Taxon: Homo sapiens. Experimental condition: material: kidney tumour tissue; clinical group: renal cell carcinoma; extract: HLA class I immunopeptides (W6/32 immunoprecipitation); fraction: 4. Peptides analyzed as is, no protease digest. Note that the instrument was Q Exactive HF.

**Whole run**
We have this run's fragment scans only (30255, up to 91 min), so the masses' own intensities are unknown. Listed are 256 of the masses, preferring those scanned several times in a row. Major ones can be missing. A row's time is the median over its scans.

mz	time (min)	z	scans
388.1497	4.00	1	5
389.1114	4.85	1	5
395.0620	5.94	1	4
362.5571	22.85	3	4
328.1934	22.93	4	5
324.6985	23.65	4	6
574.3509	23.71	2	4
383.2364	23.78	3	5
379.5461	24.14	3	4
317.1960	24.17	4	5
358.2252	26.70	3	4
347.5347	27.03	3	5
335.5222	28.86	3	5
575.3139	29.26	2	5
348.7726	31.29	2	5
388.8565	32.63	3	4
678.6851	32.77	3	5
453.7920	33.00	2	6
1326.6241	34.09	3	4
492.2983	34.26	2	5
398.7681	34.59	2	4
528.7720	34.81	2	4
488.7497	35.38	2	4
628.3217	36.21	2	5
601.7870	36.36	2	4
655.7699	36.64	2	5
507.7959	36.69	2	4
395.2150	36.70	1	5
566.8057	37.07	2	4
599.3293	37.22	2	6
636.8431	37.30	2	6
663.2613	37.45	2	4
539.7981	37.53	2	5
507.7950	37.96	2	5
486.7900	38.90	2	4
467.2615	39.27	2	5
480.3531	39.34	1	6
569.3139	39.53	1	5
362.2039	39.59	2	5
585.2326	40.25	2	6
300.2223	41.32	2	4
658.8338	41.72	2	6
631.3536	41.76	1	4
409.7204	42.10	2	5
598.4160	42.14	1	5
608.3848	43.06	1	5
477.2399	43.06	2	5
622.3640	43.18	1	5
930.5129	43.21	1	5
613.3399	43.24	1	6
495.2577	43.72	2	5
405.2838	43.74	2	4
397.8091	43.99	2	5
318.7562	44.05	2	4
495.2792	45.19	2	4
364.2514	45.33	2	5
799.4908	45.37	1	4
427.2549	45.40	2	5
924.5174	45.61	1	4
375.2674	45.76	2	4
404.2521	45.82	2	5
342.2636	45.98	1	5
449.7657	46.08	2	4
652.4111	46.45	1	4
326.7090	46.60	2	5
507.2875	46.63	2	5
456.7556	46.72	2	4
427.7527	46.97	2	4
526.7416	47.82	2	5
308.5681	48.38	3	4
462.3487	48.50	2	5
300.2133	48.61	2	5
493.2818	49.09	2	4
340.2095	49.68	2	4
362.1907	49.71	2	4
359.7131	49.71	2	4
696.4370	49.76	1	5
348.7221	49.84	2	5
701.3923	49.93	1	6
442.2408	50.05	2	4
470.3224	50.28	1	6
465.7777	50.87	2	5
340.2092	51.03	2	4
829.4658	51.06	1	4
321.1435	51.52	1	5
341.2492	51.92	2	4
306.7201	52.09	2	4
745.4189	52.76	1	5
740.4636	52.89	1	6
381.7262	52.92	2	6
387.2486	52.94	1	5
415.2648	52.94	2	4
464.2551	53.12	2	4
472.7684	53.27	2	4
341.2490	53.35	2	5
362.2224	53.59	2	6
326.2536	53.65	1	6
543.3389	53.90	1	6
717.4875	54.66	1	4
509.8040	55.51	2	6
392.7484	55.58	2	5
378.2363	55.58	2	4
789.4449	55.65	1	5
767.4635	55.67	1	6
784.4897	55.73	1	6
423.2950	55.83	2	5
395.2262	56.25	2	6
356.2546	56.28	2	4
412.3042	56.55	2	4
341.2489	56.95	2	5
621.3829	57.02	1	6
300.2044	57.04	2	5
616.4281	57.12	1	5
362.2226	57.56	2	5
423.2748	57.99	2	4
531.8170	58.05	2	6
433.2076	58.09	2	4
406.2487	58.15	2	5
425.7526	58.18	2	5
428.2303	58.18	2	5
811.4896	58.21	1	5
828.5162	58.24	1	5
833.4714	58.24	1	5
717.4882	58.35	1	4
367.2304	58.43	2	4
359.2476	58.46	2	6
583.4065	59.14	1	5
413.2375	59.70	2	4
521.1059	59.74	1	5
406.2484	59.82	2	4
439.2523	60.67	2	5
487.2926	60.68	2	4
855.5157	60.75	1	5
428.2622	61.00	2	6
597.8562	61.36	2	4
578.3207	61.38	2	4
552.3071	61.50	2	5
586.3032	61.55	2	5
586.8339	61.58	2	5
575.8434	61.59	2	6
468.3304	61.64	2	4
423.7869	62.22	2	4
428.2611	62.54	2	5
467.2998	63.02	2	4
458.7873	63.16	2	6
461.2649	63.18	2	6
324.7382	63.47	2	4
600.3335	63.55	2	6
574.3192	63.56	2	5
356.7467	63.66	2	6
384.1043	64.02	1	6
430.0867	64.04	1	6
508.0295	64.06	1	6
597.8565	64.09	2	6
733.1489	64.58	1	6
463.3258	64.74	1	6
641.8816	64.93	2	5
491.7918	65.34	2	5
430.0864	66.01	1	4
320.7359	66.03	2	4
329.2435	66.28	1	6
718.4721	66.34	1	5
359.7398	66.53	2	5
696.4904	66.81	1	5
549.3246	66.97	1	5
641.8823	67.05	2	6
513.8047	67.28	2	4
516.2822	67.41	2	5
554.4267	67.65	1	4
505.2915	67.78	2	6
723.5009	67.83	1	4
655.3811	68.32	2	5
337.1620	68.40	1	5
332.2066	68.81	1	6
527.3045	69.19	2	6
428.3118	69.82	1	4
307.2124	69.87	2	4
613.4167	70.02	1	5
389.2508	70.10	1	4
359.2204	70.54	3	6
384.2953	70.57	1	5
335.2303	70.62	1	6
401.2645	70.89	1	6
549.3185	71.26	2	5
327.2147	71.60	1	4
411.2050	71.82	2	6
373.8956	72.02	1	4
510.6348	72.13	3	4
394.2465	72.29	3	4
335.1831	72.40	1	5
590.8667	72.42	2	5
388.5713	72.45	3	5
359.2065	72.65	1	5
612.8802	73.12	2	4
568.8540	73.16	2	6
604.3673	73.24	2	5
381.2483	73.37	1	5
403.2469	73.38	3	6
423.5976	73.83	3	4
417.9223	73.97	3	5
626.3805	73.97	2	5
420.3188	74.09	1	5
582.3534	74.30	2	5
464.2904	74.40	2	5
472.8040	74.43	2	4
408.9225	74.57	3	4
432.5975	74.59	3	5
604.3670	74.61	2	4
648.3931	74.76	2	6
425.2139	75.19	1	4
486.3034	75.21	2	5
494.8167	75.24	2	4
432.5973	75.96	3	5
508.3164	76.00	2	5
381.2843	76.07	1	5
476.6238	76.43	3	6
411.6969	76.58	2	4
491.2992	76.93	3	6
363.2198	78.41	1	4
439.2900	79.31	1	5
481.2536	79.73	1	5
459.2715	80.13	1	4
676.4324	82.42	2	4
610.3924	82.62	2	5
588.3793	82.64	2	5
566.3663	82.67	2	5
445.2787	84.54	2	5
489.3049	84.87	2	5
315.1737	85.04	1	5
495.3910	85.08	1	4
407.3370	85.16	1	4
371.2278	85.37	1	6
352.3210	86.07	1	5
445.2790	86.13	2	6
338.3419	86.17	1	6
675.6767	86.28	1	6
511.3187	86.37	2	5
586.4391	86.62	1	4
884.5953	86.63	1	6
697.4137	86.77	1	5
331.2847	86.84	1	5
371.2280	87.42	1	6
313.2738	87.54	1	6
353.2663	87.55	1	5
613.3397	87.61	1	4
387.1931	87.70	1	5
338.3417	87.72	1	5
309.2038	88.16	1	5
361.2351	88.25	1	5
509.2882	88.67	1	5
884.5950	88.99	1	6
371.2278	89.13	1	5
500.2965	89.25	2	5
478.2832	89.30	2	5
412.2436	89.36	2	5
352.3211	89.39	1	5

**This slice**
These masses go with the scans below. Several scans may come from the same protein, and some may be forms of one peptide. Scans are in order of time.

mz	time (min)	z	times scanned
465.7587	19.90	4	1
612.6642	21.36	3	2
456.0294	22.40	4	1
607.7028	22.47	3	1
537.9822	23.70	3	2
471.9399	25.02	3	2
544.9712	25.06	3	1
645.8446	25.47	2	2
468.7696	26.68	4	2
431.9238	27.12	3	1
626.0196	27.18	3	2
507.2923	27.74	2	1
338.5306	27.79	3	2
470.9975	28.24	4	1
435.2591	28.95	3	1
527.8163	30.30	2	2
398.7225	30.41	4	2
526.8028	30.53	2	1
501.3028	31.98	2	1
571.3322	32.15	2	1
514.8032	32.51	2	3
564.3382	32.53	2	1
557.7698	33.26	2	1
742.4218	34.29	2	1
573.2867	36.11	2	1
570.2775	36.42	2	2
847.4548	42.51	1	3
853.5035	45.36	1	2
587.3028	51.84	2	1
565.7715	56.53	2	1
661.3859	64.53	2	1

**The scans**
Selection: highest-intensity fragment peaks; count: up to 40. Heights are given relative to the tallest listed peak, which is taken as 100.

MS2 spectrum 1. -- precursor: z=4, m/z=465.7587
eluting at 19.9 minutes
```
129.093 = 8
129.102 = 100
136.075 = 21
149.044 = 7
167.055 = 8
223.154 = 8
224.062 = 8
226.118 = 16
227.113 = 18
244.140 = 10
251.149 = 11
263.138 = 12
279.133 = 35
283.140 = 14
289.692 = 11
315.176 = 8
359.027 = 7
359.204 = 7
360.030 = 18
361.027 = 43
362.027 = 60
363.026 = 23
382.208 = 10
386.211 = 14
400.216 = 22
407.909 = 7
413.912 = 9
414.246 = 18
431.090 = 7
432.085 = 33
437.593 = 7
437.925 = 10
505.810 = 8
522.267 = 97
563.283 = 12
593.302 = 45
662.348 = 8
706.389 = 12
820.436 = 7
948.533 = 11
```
Best hit: GDKVYVHLKNLASRPY (very strong)
Ion assignments:
mz,ion
136.08,immonium Y
279.13,y2
283.14,b3-H2O
315.18,int ASR
382.21,b4-H2O
400.22,b4
522.27,y4
563.28,b5
593.30,y5
662.35,b6
706.39,y6
820.44,y7
948.53,y8

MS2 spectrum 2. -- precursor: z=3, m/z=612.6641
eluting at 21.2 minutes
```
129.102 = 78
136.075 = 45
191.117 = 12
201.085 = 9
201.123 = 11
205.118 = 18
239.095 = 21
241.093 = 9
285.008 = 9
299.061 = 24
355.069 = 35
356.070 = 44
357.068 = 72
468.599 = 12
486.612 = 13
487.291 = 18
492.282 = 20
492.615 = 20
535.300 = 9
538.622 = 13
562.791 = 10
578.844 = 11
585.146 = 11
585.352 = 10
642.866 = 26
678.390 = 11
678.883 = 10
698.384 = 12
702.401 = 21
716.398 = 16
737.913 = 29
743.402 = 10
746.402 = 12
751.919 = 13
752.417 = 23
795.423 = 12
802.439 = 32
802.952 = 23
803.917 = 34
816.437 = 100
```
Best hit: ARLSQRFPKAEFAEVS (strong)
Ion assignments:
mz,ion
205.12,y2
562.79,y10^2+
642.87,b11^2+
716.40,b12^2+
743.40,b13-NH3^2+
751.92,b13^2+
752.42,b13^2+ isotope
816.44,b14^2+

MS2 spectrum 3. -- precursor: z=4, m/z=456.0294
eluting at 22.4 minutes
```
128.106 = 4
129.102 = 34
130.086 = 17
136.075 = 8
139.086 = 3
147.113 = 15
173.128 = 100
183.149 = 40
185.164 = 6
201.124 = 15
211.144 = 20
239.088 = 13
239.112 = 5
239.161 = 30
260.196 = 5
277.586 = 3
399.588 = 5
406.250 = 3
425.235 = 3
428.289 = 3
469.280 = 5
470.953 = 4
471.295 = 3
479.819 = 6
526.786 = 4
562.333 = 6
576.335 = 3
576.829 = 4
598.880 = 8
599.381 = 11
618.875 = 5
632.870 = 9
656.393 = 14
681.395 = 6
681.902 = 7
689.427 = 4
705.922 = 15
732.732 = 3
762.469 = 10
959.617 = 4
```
Best hit: SLPLVDTHSKRTLLIK (very strong)
Ion assignments:
mz,ion
129.10,y1-H2O
130.09,y1-NH3
147.11,y1
173.13,a2
183.15,int LP-CO
201.12,b2
211.14,int LP
239.11,int TH
260.20,y2
399.59,y10^3+
470.95,y12^3+
479.82,y8^2+
598.88,y10^2+
599.38,y10^2+ isotope
656.39,y11^2+
705.92,y12^2+
762.47,y13^2+

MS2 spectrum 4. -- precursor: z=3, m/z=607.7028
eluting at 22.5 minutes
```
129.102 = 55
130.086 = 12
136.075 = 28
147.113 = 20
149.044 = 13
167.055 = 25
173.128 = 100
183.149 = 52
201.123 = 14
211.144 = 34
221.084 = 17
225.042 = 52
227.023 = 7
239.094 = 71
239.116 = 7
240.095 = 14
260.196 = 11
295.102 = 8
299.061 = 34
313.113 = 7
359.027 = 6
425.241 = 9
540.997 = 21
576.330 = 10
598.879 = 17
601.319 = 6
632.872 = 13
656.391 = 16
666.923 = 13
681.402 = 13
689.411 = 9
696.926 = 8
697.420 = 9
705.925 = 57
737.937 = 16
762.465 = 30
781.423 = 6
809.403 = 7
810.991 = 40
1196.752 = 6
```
Same neutral mass as scan 3, at another charge and at about the same time. Recurring here: scan 3's b2, y1, y2, y10^2+, y11^2+, y12^2+ and y13^2+.
Best hit: SLPLVDTHSKRTLLIK (strong)
Ion assignments:
mz,ion
129.10,y1-H2O
130.09,y1-NH3
147.11,y1
173.13,a2
201.12,b2
260.20,y2
425.24,int PLVD
541.00,y14^3+
598.88,y10^2+
656.39,y11^2+
696.93,y12-H2O^2+
705.93,y12^2+
762.47,y13^2+
810.99,y14^2+
1196.75,y10

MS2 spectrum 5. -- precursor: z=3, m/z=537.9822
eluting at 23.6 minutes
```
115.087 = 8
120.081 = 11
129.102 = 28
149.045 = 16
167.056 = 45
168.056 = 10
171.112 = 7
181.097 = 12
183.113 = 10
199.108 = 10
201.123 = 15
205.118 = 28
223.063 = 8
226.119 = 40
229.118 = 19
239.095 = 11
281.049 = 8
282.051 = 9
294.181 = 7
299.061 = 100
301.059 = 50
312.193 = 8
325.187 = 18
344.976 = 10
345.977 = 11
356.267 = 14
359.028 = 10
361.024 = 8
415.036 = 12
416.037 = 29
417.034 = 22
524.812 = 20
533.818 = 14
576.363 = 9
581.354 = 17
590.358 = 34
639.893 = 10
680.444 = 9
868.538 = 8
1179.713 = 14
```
Best hit: KKVPQVSTPTLVEVS (very strong)
Ion assignments:
mz,ion
129.10,b2^2+
205.12,y2
294.18,int PTL-H2O
312.19,int PTL
325.19,int VPQ
356.27,b3
524.81,b10-H2O^2+
533.82,b10^2+
581.35,b11-H2O^2+
590.36,b11^2+
639.89,b12^2+
680.44,b6
1179.71,b11

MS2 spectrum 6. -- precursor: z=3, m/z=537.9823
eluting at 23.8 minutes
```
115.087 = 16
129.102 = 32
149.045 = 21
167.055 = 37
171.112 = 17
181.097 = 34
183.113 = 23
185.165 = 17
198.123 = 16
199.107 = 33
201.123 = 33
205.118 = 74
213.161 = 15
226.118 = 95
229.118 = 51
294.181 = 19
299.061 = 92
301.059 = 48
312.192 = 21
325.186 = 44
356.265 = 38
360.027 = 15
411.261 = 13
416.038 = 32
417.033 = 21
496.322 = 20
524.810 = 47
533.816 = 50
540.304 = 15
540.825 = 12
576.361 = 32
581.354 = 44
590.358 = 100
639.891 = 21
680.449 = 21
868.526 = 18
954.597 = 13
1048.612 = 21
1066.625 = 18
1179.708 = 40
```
Same precursor as scan 5 and at about the same time. Shared peaks include that scan's b2^2+, b3, b6, b10^2+, b11, b11^2+, b12^2+ and y2.
Best hit: KKVPQVSTPTLVEVS (very strong)
Ion assignments:
mz,ion
129.10,b2^2+
205.12,y2
294.18,int PTL-H2O
312.19,int PTL
325.19,int VPQ
356.27,b3
411.26,int PTLV
524.81,b10-H2O^2+
533.82,b10^2+
540.30,int PTLVE
581.35,b11-H2O^2+
590.36,b11^2+
639.89,b12^2+
680.45,b6
868.53,b8
1048.61,b10-H2O
1066.63,b10
1179.71,b11

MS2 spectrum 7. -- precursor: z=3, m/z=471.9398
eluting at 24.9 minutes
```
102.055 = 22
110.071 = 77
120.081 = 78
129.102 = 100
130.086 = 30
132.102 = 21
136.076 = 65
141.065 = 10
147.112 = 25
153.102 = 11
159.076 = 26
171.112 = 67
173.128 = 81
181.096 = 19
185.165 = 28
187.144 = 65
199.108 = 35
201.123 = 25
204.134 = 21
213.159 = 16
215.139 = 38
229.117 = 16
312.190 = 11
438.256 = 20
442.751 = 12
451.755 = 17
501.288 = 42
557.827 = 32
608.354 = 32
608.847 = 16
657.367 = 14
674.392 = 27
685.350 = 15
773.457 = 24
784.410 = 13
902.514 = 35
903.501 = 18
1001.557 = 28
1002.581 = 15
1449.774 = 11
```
Best hit: TPTLVEVSRNLGK (very strong)
Ion assignments:
mz,ion
102.06,immonium E
129.10,y1-H2O
130.09,y1-NH3
147.11,y1
171.11,a2
181.10,b2-H2O
199.11,b2
204.13,y2
312.19,int PTL
438.26,y12^3+
442.75,y8-H2O^2+
451.76,y8^2+
501.29,y9^2+
557.83,y10^2+
608.35,y11^2+
657.37,y6-NH3
674.39,y6
773.46,y7
902.51,y8
1001.56,y9

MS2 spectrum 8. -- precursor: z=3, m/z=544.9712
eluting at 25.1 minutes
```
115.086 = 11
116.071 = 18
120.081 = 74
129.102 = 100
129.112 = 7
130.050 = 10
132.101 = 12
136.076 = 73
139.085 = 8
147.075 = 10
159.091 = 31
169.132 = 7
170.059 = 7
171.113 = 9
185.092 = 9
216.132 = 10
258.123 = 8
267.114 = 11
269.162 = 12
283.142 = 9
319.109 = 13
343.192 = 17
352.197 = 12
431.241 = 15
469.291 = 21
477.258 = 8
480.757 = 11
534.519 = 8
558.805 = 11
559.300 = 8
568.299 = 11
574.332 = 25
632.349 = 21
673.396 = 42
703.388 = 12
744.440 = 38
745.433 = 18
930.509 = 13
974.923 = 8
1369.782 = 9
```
Best hit: ERAFKAWAVARLSQ (strong)
Ion assignments:
mz,ion
120.08,immonium F
130.05,y1-NH3
147.08,y1
159.09,immonium W
171.11,int AV
258.12,int AW
343.19,b6-H2O^2+
352.20,b6^2+
480.76,b8^2+
574.33,y5
632.35,b5
673.40,y6
703.39,b6
744.44,y7
930.51,y8

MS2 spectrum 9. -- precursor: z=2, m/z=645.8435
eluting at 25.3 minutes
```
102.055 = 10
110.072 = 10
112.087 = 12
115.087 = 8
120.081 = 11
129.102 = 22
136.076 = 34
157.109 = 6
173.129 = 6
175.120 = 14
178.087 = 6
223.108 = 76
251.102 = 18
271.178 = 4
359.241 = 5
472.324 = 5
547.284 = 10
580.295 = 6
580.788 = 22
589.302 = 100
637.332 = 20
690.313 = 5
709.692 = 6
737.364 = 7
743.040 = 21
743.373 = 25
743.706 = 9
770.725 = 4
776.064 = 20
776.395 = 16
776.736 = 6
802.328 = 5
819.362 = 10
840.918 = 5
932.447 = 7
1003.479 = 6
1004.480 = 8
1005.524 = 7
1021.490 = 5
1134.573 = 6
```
Best hit: REFQEEIARL (very strong)
Ion assignments:
mz,ion
102.06,immonium E
112.09,immonium R-NH3
120.08,immonium F
271.18,y2-NH3
359.24,y3
472.32,y4
580.30,b9^2+
637.33,precursor-NH3^2+
690.31,b5
802.33,b6-NH3
819.36,b6
932.45,b7
1003.48,b8
1005.52,y8
1134.57,y9

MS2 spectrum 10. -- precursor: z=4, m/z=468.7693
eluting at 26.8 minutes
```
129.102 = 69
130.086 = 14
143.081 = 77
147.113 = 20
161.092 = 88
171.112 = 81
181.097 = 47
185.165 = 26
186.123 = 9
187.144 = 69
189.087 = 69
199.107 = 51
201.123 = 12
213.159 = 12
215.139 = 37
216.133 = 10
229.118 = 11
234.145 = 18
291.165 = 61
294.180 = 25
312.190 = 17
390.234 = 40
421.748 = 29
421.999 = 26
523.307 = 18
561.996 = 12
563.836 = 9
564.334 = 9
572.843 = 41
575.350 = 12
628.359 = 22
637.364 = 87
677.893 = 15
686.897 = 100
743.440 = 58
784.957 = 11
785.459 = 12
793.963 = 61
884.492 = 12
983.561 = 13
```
Best hit: STPTLVEVSRNLGKVGSK (very strong)
Ion assignments:
mz,ion
129.10,y1-H2O
130.09,y1-NH3
147.11,y1
161.09,a2
171.11,int LG
181.10,int TP-H2O
185.17,int LV-CO
186.12,int GK
187.14,int TL-CO
189.09,b2
199.11,int TP
201.12,int VE-CO
213.16,int LV
215.14,int TL
216.13,y2-H2O
229.12,int VE
234.15,y2
291.17,y3
294.18,int PTL-H2O
312.19,int PTL
390.23,y4
421.75,y16^4+
422.00,y16^4+ isotope
523.31,y10^2+
562.00,y16^3+
563.84,y11-H2O^2+
564.33,y11-NH3^2+
572.84,y11^2+
575.35,y6
628.36,y12-H2O^2+
637.36,y12^2+
677.89,y13-H2O^2+
686.90,y13^2+
743.44,y14^2+
784.96,y15-H2O^2+
785.46,y15-H2O^2+ isotope
793.96,y15^2+
884.49,y17-NH3^2+

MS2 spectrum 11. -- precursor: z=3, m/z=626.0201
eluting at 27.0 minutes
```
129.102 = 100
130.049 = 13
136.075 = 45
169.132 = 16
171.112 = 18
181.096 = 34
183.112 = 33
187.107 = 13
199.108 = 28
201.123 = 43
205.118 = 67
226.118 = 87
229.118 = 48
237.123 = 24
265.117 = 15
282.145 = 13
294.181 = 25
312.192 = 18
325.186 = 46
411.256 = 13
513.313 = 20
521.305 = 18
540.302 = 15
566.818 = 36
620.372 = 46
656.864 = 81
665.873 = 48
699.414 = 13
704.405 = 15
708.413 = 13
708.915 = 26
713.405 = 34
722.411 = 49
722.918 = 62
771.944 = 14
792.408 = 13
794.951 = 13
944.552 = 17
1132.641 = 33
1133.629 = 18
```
Against scan 6, this peptide measures about 264.11 Da heavier. Recurring here: scan 6's y2. Moved by the same mass, divided by the ion's charge: scan 6's b3 to 620.37 (b5 here), b6 to 944.55 (b8 here), b8 to 1132.64 (b10 here), b10^2+ to 665.87 (b12^2+ here), b11^2+ to 722.41 (b13^2+ here).
Best hit: YTKKVPQVSTPTLVEVS (very strong)
Ion assignments:
mz,ion
136.08,immonium Y
171.11,int TP-CO
181.10,int TP-H2O
187.11,y2-H2O
199.11,int TP
201.12,int VE-CO
205.12,y2
226.12,int PQ
229.12,int VE
237.12,a2
265.12,b2
294.18,int PTL-H2O
312.19,int PTL
325.19,int VPQ
411.26,int PTLV
521.31,b4
540.30,int PTLVE
566.82,b10^2+
620.37,b5
656.86,b12-H2O^2+
665.87,b12^2+
699.41,b6-H2O
713.41,b13-H2O^2+
722.41,b13^2+
722.92,b13^2+ isotope
771.94,b14^2+
944.55,b8
1132.64,b10

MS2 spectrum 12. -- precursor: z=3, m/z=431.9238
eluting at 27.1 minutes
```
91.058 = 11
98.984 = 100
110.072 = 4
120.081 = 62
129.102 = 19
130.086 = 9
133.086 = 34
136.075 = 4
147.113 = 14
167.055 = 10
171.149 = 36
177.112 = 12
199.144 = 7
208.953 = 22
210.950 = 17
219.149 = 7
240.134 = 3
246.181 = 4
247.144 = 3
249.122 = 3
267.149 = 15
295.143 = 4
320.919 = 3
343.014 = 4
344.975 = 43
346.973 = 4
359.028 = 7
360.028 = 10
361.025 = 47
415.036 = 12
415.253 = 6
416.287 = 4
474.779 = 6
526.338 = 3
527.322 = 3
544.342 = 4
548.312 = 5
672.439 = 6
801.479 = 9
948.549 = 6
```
Best hit: VVFFEKQGLVK (very strong)
Ion assignments:
mz,ion
120.08,immonium F
129.10,y1-H2O
130.09,y1-NH3
147.11,y1
171.15,a2
199.14,b2
246.18,y2
416.29,y4
474.78,y8^2+
527.32,y5-NH3
544.34,y5
548.31,y9^2+
672.44,y6
801.48,y7
948.55,y8

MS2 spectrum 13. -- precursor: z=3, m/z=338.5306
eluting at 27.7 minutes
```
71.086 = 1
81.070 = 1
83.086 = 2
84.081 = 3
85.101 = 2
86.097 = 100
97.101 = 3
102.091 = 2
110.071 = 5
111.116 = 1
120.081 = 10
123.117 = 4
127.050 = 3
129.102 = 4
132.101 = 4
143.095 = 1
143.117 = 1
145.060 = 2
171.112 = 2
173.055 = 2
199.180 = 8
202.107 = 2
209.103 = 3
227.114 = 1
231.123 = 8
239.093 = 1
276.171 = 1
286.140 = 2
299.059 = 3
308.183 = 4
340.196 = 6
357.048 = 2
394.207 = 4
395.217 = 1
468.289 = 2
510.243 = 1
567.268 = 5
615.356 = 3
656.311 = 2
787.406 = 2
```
Best hit: LLGDFKHAL (very strong)
Ion assignments:
mz,ion
84.08,immonium K-NH3
86.10,immonium L/I
110.07,immonium H
120.08,immonium F
132.10,y1
143.12,int LG-CO
145.06,int GD-CO
171.11,int LG
173.06,int GD
199.18,a2
209.10,int HA
276.17,int FK
286.14,int LGD
308.18,y5^2+
340.20,y3
394.21,y7^2+
468.29,y4
615.36,y5
787.41,y7

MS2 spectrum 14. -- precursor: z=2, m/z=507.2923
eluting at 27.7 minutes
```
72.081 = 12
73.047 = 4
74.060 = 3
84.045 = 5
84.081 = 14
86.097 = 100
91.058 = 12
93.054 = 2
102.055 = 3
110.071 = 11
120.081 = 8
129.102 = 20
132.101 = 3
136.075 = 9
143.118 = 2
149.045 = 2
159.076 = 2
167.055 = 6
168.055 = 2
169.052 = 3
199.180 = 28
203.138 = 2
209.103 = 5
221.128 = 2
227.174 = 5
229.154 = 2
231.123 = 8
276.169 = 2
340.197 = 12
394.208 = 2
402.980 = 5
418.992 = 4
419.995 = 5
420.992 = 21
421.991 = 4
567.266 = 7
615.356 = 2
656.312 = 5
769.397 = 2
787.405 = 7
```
The same neutral mass as scan 13, in a different charge state and at about the same time. The peaks in common include scan 13's y1, y3, y5, y7 and y7^2+.
Best hit: LLGDFKHAL (very strong)
Ion assignments:
mz,ion
84.08,immonium K-NH3
86.10,immonium L/I
110.07,immonium H
120.08,immonium F
132.10,y1
199.18,a2
203.14,y2
209.10,int HA
227.17,b2
276.17,int FK
340.20,y3
394.21,y7^2+
615.36,y5
769.40,y7-H2O
787.41,y7

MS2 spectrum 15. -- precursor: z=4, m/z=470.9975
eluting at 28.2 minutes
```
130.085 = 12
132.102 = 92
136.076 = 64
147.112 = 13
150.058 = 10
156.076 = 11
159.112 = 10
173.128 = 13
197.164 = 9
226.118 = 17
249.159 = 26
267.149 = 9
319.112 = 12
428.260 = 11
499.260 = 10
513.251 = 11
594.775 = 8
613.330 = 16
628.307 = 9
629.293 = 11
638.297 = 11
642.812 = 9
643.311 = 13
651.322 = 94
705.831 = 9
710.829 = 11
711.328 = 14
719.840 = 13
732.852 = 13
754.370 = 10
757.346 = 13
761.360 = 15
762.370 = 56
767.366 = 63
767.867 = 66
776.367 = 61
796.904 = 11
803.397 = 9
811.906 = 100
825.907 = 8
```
Best hit: LYEYARRHPDYSVVL (strong)
Ion assignments:
mz,ion
132.10,y1
136.08,immonium Y
249.16,a2
642.81,b10-NH3^2+
643.31,b10-NH3^2+ isotope
651.32,b10^2+
732.85,b11^2+
767.37,b12-H2O^2+
767.87,b12-H2O^2+ isotope
776.37,b12^2+
825.91,b13^2+

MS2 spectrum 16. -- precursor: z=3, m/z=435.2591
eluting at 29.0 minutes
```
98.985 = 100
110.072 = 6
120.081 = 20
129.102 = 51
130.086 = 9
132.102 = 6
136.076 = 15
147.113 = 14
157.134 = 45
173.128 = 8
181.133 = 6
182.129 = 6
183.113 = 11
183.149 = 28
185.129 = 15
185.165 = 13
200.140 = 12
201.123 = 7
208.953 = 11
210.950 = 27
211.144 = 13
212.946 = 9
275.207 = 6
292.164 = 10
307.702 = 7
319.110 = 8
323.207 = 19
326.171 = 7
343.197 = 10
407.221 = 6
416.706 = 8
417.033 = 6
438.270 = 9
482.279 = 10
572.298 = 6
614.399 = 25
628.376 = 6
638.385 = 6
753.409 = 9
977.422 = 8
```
Best hit: QVLPLDSIYKK (very strong)
Ion assignments:
mz,ion
129.10,y1-H2O
130.09,y1-NH3
136.08,immonium Y
147.11,y1
200.14,a2
275.21,y2
323.21,b3-H2O
438.27,b4
482.28,y8^2+
638.39,y5
753.41,b7

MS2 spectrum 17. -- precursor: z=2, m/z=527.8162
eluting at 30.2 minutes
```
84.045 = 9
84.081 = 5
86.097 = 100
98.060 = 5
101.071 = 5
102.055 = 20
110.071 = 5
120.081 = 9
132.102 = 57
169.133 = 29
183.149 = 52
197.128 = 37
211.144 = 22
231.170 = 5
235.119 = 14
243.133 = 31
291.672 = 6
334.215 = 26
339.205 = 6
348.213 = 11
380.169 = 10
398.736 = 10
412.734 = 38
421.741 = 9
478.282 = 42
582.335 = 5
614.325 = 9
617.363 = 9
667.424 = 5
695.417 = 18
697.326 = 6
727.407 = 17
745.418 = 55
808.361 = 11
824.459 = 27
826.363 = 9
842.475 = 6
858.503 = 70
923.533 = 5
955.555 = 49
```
Best hit: VPLQRSLEI (very strong)
Ion assignments:
mz,ion
84.05,immonium E-H2O
86.10,immonium L/I
101.07,immonium Q
102.06,immonium E
132.10,y1
169.13,a2
183.15,int PL-CO
197.13,b2
211.14,int PL
243.13,y2-H2O
339.21,int PLQ
478.28,y8^2+
582.34,int PLQRS
617.36,y5
695.42,int PLQRSL
727.41,y6-H2O
745.42,y6
858.50,y7
923.53,b8
955.56,y8

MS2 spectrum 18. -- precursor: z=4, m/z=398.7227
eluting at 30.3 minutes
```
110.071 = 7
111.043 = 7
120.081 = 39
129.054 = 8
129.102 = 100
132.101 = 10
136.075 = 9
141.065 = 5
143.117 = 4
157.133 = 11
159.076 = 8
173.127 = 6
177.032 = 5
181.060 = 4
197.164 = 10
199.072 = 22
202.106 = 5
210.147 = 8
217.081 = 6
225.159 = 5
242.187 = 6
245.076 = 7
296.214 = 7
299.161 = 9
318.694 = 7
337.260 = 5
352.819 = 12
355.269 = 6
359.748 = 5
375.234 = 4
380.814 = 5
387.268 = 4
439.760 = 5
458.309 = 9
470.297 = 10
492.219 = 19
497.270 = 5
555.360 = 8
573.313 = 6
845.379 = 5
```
Best hit: KLLDEDEIRGYKL (very strong)
Ion assignments:
mz,ion
132.10,y1
136.08,immonium Y
225.16,b2-NH3
242.19,b2
318.69,y5^2+
337.26,b3-H2O
355.27,b3
375.23,y6^2+
439.76,y7^2+
470.30,b4
497.27,y8^2+

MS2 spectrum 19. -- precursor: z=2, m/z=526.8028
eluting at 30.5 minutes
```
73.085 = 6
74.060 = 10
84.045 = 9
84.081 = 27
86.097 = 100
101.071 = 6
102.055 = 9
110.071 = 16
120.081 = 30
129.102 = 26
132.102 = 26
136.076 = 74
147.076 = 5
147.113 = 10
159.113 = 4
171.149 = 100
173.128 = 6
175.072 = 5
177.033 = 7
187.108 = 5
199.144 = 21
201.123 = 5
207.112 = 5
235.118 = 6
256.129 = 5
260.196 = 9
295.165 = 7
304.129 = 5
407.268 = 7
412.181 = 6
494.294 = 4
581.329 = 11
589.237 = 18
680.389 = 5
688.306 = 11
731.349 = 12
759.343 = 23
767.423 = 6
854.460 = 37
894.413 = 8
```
Best hit: VVSSVSSFLK (very strong)
Ion assignments:
mz,ion
84.08,immonium K-NH3
86.10,immonium L/I
120.08,immonium F
129.10,y1-H2O
147.08,int SS-CO
147.11,y1
159.11,int VS-CO
171.15,a2
175.07,int SS
187.11,int VS
199.14,b2
260.20,y2
407.27,y3
494.29,y4
581.33,y5
680.39,y6
767.42,y7
854.46,y8

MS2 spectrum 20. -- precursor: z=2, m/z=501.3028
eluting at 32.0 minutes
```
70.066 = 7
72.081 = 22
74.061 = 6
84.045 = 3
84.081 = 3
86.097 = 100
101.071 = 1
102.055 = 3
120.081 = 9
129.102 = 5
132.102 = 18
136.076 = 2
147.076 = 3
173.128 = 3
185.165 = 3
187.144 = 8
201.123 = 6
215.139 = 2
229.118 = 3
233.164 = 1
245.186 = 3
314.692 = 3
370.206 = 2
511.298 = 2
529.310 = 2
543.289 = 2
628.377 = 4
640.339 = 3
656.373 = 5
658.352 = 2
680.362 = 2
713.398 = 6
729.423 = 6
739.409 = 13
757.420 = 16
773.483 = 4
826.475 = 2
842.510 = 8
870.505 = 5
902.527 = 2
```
Best hit: VETRGITIL (very strong)
Ion assignments:
mz,ion
72.08,immonium V
74.06,immonium T
84.05,immonium E-H2O
86.10,immonium L/I
102.06,immonium E
132.10,y1
187.14,int IT-CO
201.12,a2
215.14,int IT
229.12,b2
245.19,y2
370.21,b7-H2O^2+
543.29,b5
628.38,a6
656.37,b6
729.42,a7
739.41,b7-H2O
757.42,b7
773.48,y7
842.51,a8
870.51,b8
902.53,y8

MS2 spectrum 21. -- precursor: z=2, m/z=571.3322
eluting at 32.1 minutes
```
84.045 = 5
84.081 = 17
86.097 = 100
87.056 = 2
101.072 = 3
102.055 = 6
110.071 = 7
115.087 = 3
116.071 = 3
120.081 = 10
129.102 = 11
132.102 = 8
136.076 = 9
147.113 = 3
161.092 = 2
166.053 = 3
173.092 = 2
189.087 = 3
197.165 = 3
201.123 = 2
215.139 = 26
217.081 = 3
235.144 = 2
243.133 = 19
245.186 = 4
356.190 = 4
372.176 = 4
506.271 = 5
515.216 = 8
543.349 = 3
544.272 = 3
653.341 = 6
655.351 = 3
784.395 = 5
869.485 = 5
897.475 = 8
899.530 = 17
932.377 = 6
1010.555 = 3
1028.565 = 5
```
Best hit: IEAENRALIL (very strong)
Ion assignments:
mz,ion
84.05,immonium E-H2O
86.10,immonium L/I
87.06,immonium N
102.06,immonium E
132.10,y1
215.14,a2
243.13,b2
245.19,y2
506.27,y9-NH3^2+
784.40,b7
869.49,a8
897.48,b8
899.53,y8
1010.56,b9
1028.57,y9

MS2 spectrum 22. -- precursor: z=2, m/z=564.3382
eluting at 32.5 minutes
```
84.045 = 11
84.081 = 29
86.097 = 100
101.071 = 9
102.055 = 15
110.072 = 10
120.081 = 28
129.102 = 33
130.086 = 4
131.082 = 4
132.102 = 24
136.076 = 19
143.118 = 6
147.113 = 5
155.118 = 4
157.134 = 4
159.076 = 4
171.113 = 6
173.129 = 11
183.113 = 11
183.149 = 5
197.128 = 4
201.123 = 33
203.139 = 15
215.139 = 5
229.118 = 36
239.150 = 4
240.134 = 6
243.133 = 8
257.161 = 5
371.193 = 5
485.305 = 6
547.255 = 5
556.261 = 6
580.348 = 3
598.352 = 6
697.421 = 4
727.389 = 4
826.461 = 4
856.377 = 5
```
Best hit: VEIEQKVVAL (very strong)
Ion assignments:
mz,ion
84.05,immonium E-H2O
84.08,immonium K-NH3
86.10,immonium L/I
101.07,immonium Q
102.06,immonium E
132.10,y1
143.12,int VA-CO
171.11,int VA
201.12,a2
203.14,y2
215.14,int EI-CO
229.12,b2
243.13,int EI
257.16,int QK
371.19,int IEQ
727.39,b6
826.46,b7

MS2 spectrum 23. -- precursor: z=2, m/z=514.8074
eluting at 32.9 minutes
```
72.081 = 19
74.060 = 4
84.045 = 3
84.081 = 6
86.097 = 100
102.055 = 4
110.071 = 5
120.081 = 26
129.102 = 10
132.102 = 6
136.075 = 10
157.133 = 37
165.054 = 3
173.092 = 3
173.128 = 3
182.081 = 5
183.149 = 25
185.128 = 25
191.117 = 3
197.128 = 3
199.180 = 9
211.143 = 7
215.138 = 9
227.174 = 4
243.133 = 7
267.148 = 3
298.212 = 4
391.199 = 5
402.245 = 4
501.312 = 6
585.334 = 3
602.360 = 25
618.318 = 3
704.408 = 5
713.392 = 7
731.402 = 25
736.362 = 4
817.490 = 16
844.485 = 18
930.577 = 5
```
Best hit: ALLETVNRL (very strong)
Ion assignments:
mz,ion
72.08,immonium V
74.06,immonium T
84.05,immonium E-H2O
86.10,immonium L/I
102.06,immonium E
132.10,y1
157.13,a2
185.13,b2
199.18,int LL-CO
215.14,int LE-CO
227.17,int LL
243.13,int LE
298.21,b3
402.25,y3
501.31,y4
585.33,y5-NH3
602.36,y5
713.39,y6-H2O
731.40,y6
844.49,y7

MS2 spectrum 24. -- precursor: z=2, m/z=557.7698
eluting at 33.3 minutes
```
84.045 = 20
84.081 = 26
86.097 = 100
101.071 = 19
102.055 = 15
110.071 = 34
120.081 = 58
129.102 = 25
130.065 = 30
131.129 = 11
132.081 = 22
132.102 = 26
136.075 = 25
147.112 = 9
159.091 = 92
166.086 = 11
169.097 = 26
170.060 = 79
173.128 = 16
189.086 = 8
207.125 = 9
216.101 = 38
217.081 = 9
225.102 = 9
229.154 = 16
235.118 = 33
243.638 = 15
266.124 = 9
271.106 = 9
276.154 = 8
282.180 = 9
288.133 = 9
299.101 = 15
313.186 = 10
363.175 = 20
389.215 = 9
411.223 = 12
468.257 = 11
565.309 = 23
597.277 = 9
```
Best hit: WESFPHQAL (moderate)
Ion assignments:
mz,ion
84.05,immonium E-H2O
86.10,immonium L/I
101.07,immonium Q
102.06,immonium E
110.07,immonium H
120.08,immonium F
132.10,y1
159.09,immonium W
288.13,a2
313.19,y3-H2O
363.18,int PHQ
468.26,y4
565.31,y5

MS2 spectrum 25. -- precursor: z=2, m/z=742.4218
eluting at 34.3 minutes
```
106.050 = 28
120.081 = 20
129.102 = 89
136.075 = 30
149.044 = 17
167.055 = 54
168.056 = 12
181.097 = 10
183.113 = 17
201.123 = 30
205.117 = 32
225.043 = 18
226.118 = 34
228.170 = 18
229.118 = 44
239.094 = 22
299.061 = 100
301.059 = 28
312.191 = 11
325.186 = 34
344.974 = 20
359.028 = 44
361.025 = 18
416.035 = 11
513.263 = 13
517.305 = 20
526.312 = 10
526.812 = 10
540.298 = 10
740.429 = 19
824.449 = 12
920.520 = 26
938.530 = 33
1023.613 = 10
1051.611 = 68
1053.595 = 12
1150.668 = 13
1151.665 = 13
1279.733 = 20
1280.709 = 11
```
Against scan 5, this peptide measures about 128.10 Da lighter. Shared peaks include that scan's y2. Moved by the same mass, divided by the ion's charge: scan 5's b3 to 228.17 (b2 here), b11 to 1051.61 (b10 here), b11^2+ to 526.31 (b10^2+ here).
Best hit: KVPQVSTPTLVEVS (very strong)
Ion assignments:
mz,ion
106.05,y1
205.12,y2
228.17,b2
312.19,int PTL
325.19,int VPQ
513.26,int PQVST
517.31,b10-H2O^2+
526.31,b10^2+
526.81,b10^2+ isotope
540.30,int PTLVE
740.43,b7
920.52,b9-H2O
938.53,b9
1023.61,a10
1051.61,b10
1150.67,b11
1151.67,b11 isotope
1279.73,b12

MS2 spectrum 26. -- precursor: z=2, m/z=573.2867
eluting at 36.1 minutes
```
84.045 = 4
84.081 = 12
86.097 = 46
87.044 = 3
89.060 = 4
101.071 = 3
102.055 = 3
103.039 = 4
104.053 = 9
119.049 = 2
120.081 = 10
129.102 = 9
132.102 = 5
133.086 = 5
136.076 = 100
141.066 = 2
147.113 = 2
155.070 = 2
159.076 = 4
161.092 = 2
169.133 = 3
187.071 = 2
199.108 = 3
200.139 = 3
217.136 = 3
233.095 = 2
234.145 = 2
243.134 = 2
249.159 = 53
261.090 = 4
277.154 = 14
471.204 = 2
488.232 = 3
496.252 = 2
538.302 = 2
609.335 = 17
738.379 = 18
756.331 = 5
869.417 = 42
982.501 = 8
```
Best hit: YLMEARYSL (very strong)
Ion assignments:
mz,ion
84.05,immonium E-H2O
86.10,immonium L/I
102.06,immonium E
104.05,immonium M
132.10,y1
136.08,immonium Y
233.10,int ME-CO
249.16,a2
261.09,int ME
277.15,b2
488.23,int MEAR
538.30,y4
609.34,y5
738.38,y6
869.42,y7
982.50,y8

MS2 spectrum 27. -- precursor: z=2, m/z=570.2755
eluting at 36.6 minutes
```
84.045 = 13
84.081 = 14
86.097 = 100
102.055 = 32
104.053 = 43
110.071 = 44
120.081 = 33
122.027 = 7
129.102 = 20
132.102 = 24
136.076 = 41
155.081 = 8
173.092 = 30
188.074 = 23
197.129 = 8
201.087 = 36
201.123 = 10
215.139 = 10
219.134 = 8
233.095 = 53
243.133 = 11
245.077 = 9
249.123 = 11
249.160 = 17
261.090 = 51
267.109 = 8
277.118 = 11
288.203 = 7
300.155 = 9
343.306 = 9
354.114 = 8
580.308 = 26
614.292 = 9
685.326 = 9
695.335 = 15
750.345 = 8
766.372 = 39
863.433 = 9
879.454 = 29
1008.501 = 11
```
Best hit: MEIADYERL (very strong)
Ion assignments:
mz,ion
84.05,immonium E-H2O
86.10,immonium L/I
102.06,immonium E
104.05,immonium M
132.10,y1
136.08,immonium Y
215.14,int EI-CO
233.10,a2
243.13,int EI
261.09,b2
288.20,y2
300.16,int IAD
580.31,y4
695.34,y5
766.37,y6
879.45,y7
1008.50,y8

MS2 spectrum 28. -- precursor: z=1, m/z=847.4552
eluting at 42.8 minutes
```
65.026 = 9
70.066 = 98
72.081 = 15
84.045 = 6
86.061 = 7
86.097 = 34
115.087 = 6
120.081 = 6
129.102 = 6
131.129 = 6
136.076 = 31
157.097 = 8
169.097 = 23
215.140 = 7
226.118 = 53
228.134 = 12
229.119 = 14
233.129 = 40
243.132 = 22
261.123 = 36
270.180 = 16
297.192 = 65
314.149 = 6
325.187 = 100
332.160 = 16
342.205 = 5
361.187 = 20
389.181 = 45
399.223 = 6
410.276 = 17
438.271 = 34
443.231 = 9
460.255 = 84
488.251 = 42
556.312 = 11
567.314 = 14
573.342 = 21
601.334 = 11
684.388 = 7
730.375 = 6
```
Best hit: YPAGVLEV (very strong)
Ion assignments:
mz,ion
70.07,immonium P
72.08,immonium V
84.05,immonium E-H2O
86.10,immonium L/I
136.08,immonium Y
226.12,int PAG
228.13,int AGV
229.12,y2-H2O
233.13,a2
261.12,b2
270.18,int GVL
325.19,int PAGV
332.16,b3
342.21,y3-H2O
361.19,a4
389.18,b4
399.22,int GVLE
438.27,int PAGVL
460.26,a5
488.25,b5
567.31,int PAGVLE
573.34,a6
601.33,b6
684.39,y7
730.38,b7

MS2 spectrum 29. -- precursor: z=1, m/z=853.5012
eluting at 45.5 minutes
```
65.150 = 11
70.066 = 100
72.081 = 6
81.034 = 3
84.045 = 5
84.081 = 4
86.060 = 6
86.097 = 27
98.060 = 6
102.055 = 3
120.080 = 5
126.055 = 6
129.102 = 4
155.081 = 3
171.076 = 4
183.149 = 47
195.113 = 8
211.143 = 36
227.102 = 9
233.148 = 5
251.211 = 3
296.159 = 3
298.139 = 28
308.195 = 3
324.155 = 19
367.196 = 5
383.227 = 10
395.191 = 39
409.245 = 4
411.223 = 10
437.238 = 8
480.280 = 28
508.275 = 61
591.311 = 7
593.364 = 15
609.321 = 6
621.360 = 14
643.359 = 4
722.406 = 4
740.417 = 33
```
Best hit: LPPEAITI (very strong)
Ion assignments:
mz,ion
70.07,immonium P
84.05,immonium E-H2O
86.10,immonium L/I
102.06,immonium E
183.15,a2
195.11,int PP
211.14,b2
227.10,int PE
233.15,y2
298.14,int PEA
308.20,b3
324.16,int PPE
395.19,int PPEA
409.25,a4
411.22,int PEAI
437.24,b4
480.28,a5
508.28,b5
593.36,a6
609.32,int PPEAIT
621.36,b6
643.36,y6
722.41,b7
740.42,y7

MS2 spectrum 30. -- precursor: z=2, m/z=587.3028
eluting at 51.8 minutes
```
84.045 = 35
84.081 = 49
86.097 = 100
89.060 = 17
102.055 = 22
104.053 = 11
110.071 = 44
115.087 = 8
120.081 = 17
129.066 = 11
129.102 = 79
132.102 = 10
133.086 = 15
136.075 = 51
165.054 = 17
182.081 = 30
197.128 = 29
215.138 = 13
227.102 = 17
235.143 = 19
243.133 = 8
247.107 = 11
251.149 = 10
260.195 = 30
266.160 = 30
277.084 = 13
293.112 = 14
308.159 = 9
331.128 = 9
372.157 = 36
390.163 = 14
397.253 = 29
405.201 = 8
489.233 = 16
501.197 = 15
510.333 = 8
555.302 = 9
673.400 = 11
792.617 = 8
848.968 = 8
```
Best hit: (pyro)-QIM(ox)EYIHKI (very strong)
Ion assignments:
mz,ion
84.05,a1
84.08,immonium K-NH3
86.10,immonium L/I
102.06,immonium E
104.05,immonium M
110.07,immonium H
132.10,y1
136.08,immonium Y
197.13,a2
251.15,int IH
260.20,y2
266.16,int HK
277.08,int M(ox)E
293.11,int EY
308.16,b3-CH4SO
372.16,b3
397.25,y3
501.20,b4
510.33,y4
555.30,precursor-CH4SO^2+
673.40,y5

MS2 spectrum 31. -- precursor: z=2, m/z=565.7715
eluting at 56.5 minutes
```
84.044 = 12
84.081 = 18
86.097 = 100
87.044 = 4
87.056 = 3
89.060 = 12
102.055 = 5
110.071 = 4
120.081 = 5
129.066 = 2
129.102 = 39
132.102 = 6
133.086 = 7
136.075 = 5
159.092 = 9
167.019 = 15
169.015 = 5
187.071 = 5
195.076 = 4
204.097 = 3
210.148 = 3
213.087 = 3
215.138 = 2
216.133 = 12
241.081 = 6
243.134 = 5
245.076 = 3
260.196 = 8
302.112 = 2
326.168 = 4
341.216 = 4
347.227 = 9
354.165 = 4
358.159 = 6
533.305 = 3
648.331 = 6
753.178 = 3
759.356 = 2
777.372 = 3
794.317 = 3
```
Best hit: (pyro)-QEIEDWSKL (very strong)
Ion assignments:
mz,ion
84.04,a1
84.08,immonium K-NH3
86.10,immonium L/I
102.06,immonium E
132.10,y1
159.09,immonium W
213.09,a2
215.14,int EI-CO
216.13,int SK
241.08,b2
243.13,int EI
245.08,int ED
260.20,y2
302.11,int DW
326.17,a3
347.23,y3
354.17,b3
358.16,int IED
533.31,y4
648.33,y5
759.36,y6-H2O
777.37,y6

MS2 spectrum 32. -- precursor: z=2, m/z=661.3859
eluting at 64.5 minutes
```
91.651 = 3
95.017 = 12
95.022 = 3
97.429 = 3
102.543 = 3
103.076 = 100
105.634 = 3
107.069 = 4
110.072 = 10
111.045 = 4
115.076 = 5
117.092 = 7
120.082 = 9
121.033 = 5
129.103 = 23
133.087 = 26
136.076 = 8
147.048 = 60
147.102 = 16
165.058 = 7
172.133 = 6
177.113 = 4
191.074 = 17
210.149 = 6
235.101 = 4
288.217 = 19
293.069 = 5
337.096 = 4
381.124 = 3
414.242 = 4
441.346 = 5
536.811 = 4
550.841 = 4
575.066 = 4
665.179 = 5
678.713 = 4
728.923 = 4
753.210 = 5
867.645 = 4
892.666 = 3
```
Best hit: unassigned

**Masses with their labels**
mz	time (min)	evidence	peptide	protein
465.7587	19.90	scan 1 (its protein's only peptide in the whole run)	GDKVYVHLKNLASRPY	CP (rests on one peptide)
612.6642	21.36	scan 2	ARLSQRFPKAEFAEVS	ALB
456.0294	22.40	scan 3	SLPLVDTHSKRTLLIK	VIM
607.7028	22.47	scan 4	SLPLVDTHSKRTLLIK	VIM
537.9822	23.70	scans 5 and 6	KKVPQVSTPTLVEVS	ALB
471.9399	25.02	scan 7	TPTLVEVSRNLGK	ALB
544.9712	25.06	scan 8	ERAFKAWAVARLSQ	ALB
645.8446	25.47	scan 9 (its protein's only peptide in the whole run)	REFQEEIARL	KIF3B (or a close relative) (rests on one peptide)
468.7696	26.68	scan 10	STPTLVEVSRNLGKVGSK	ALB
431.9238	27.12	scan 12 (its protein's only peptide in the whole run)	VVFFEKQGLVK	SNRK (rests on one peptide)
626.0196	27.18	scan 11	YTKKVPQVSTPTLVEVS	ALB
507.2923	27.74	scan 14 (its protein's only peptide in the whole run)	LLGDFKHAL	SHROOM4 (rests on one peptide)
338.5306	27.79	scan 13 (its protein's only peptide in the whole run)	LLGDFKHAL	SHROOM4 (rests on one peptide)
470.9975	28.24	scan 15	LYEYARRHPDYSVVL	ALB
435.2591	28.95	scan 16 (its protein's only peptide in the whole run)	QVLPLDSIYKK	SMCHD1 (rests on one peptide)
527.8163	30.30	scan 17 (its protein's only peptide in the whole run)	VPLQRSLEI	NPHP3 (rests on one peptide)
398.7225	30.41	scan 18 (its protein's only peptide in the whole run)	KLLDEDEIRGYKL	HTATSF1 (rests on one peptide)
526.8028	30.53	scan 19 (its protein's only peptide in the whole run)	VVSSVSSFLK	HEATR5A (rests on one peptide)
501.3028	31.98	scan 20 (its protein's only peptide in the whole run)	VETRGITIL	ARHGAP42 (rests on one peptide)
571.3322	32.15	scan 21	IEAENRALIL	PLEC
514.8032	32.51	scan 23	ALLETVNRL	GCC2
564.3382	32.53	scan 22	VEIEQKVVAL	SYNE1
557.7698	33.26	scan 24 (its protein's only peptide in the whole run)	WESFPHQAL (uncertain)	DIS3L, if the peptide is right (rests on one peptide)
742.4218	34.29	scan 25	KVPQVSTPTLVEVS	ALB
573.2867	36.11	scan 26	YLMEARYSL	SYNE1
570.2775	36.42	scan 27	MEIADYERL	GCC2
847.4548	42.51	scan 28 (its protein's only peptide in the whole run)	YPAGVLEV	FAM246A (or a close relative) (rests on one peptide)
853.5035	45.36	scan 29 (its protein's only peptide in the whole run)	LPPEAITI	REC8 (rests on one peptide)
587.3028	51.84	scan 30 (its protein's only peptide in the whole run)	(pyro)-QIM(ox)EYIHKI	ARHGEF12 (rests on one peptide)
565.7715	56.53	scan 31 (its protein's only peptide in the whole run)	(pyro)-QEIEDWSKL	MIA3 (rests on one peptide)
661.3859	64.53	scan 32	no label	-

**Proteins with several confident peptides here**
- Scans 2, 5, 6, 7, 8, 10, 11, 15 and 25: 8 peptides of Albumin (ALB, P02768). These scans cover residues 232-256, 355-369 and 435-460 of its 609 residues.
- Scans 22 and 26: 2 peptides of Nesprin-1 (SYNE1, Q8NF91). These scans cover residues 6131-6140 and 7145-7153 of its 8797 residues.
- Scans 23 and 27: 2 peptides of GRIP and coiled-coil domain-containing protein 2 (GCC2, Q8IWJ2). These scans cover residues 532-540 and 1160-1168 of its 1684 residues.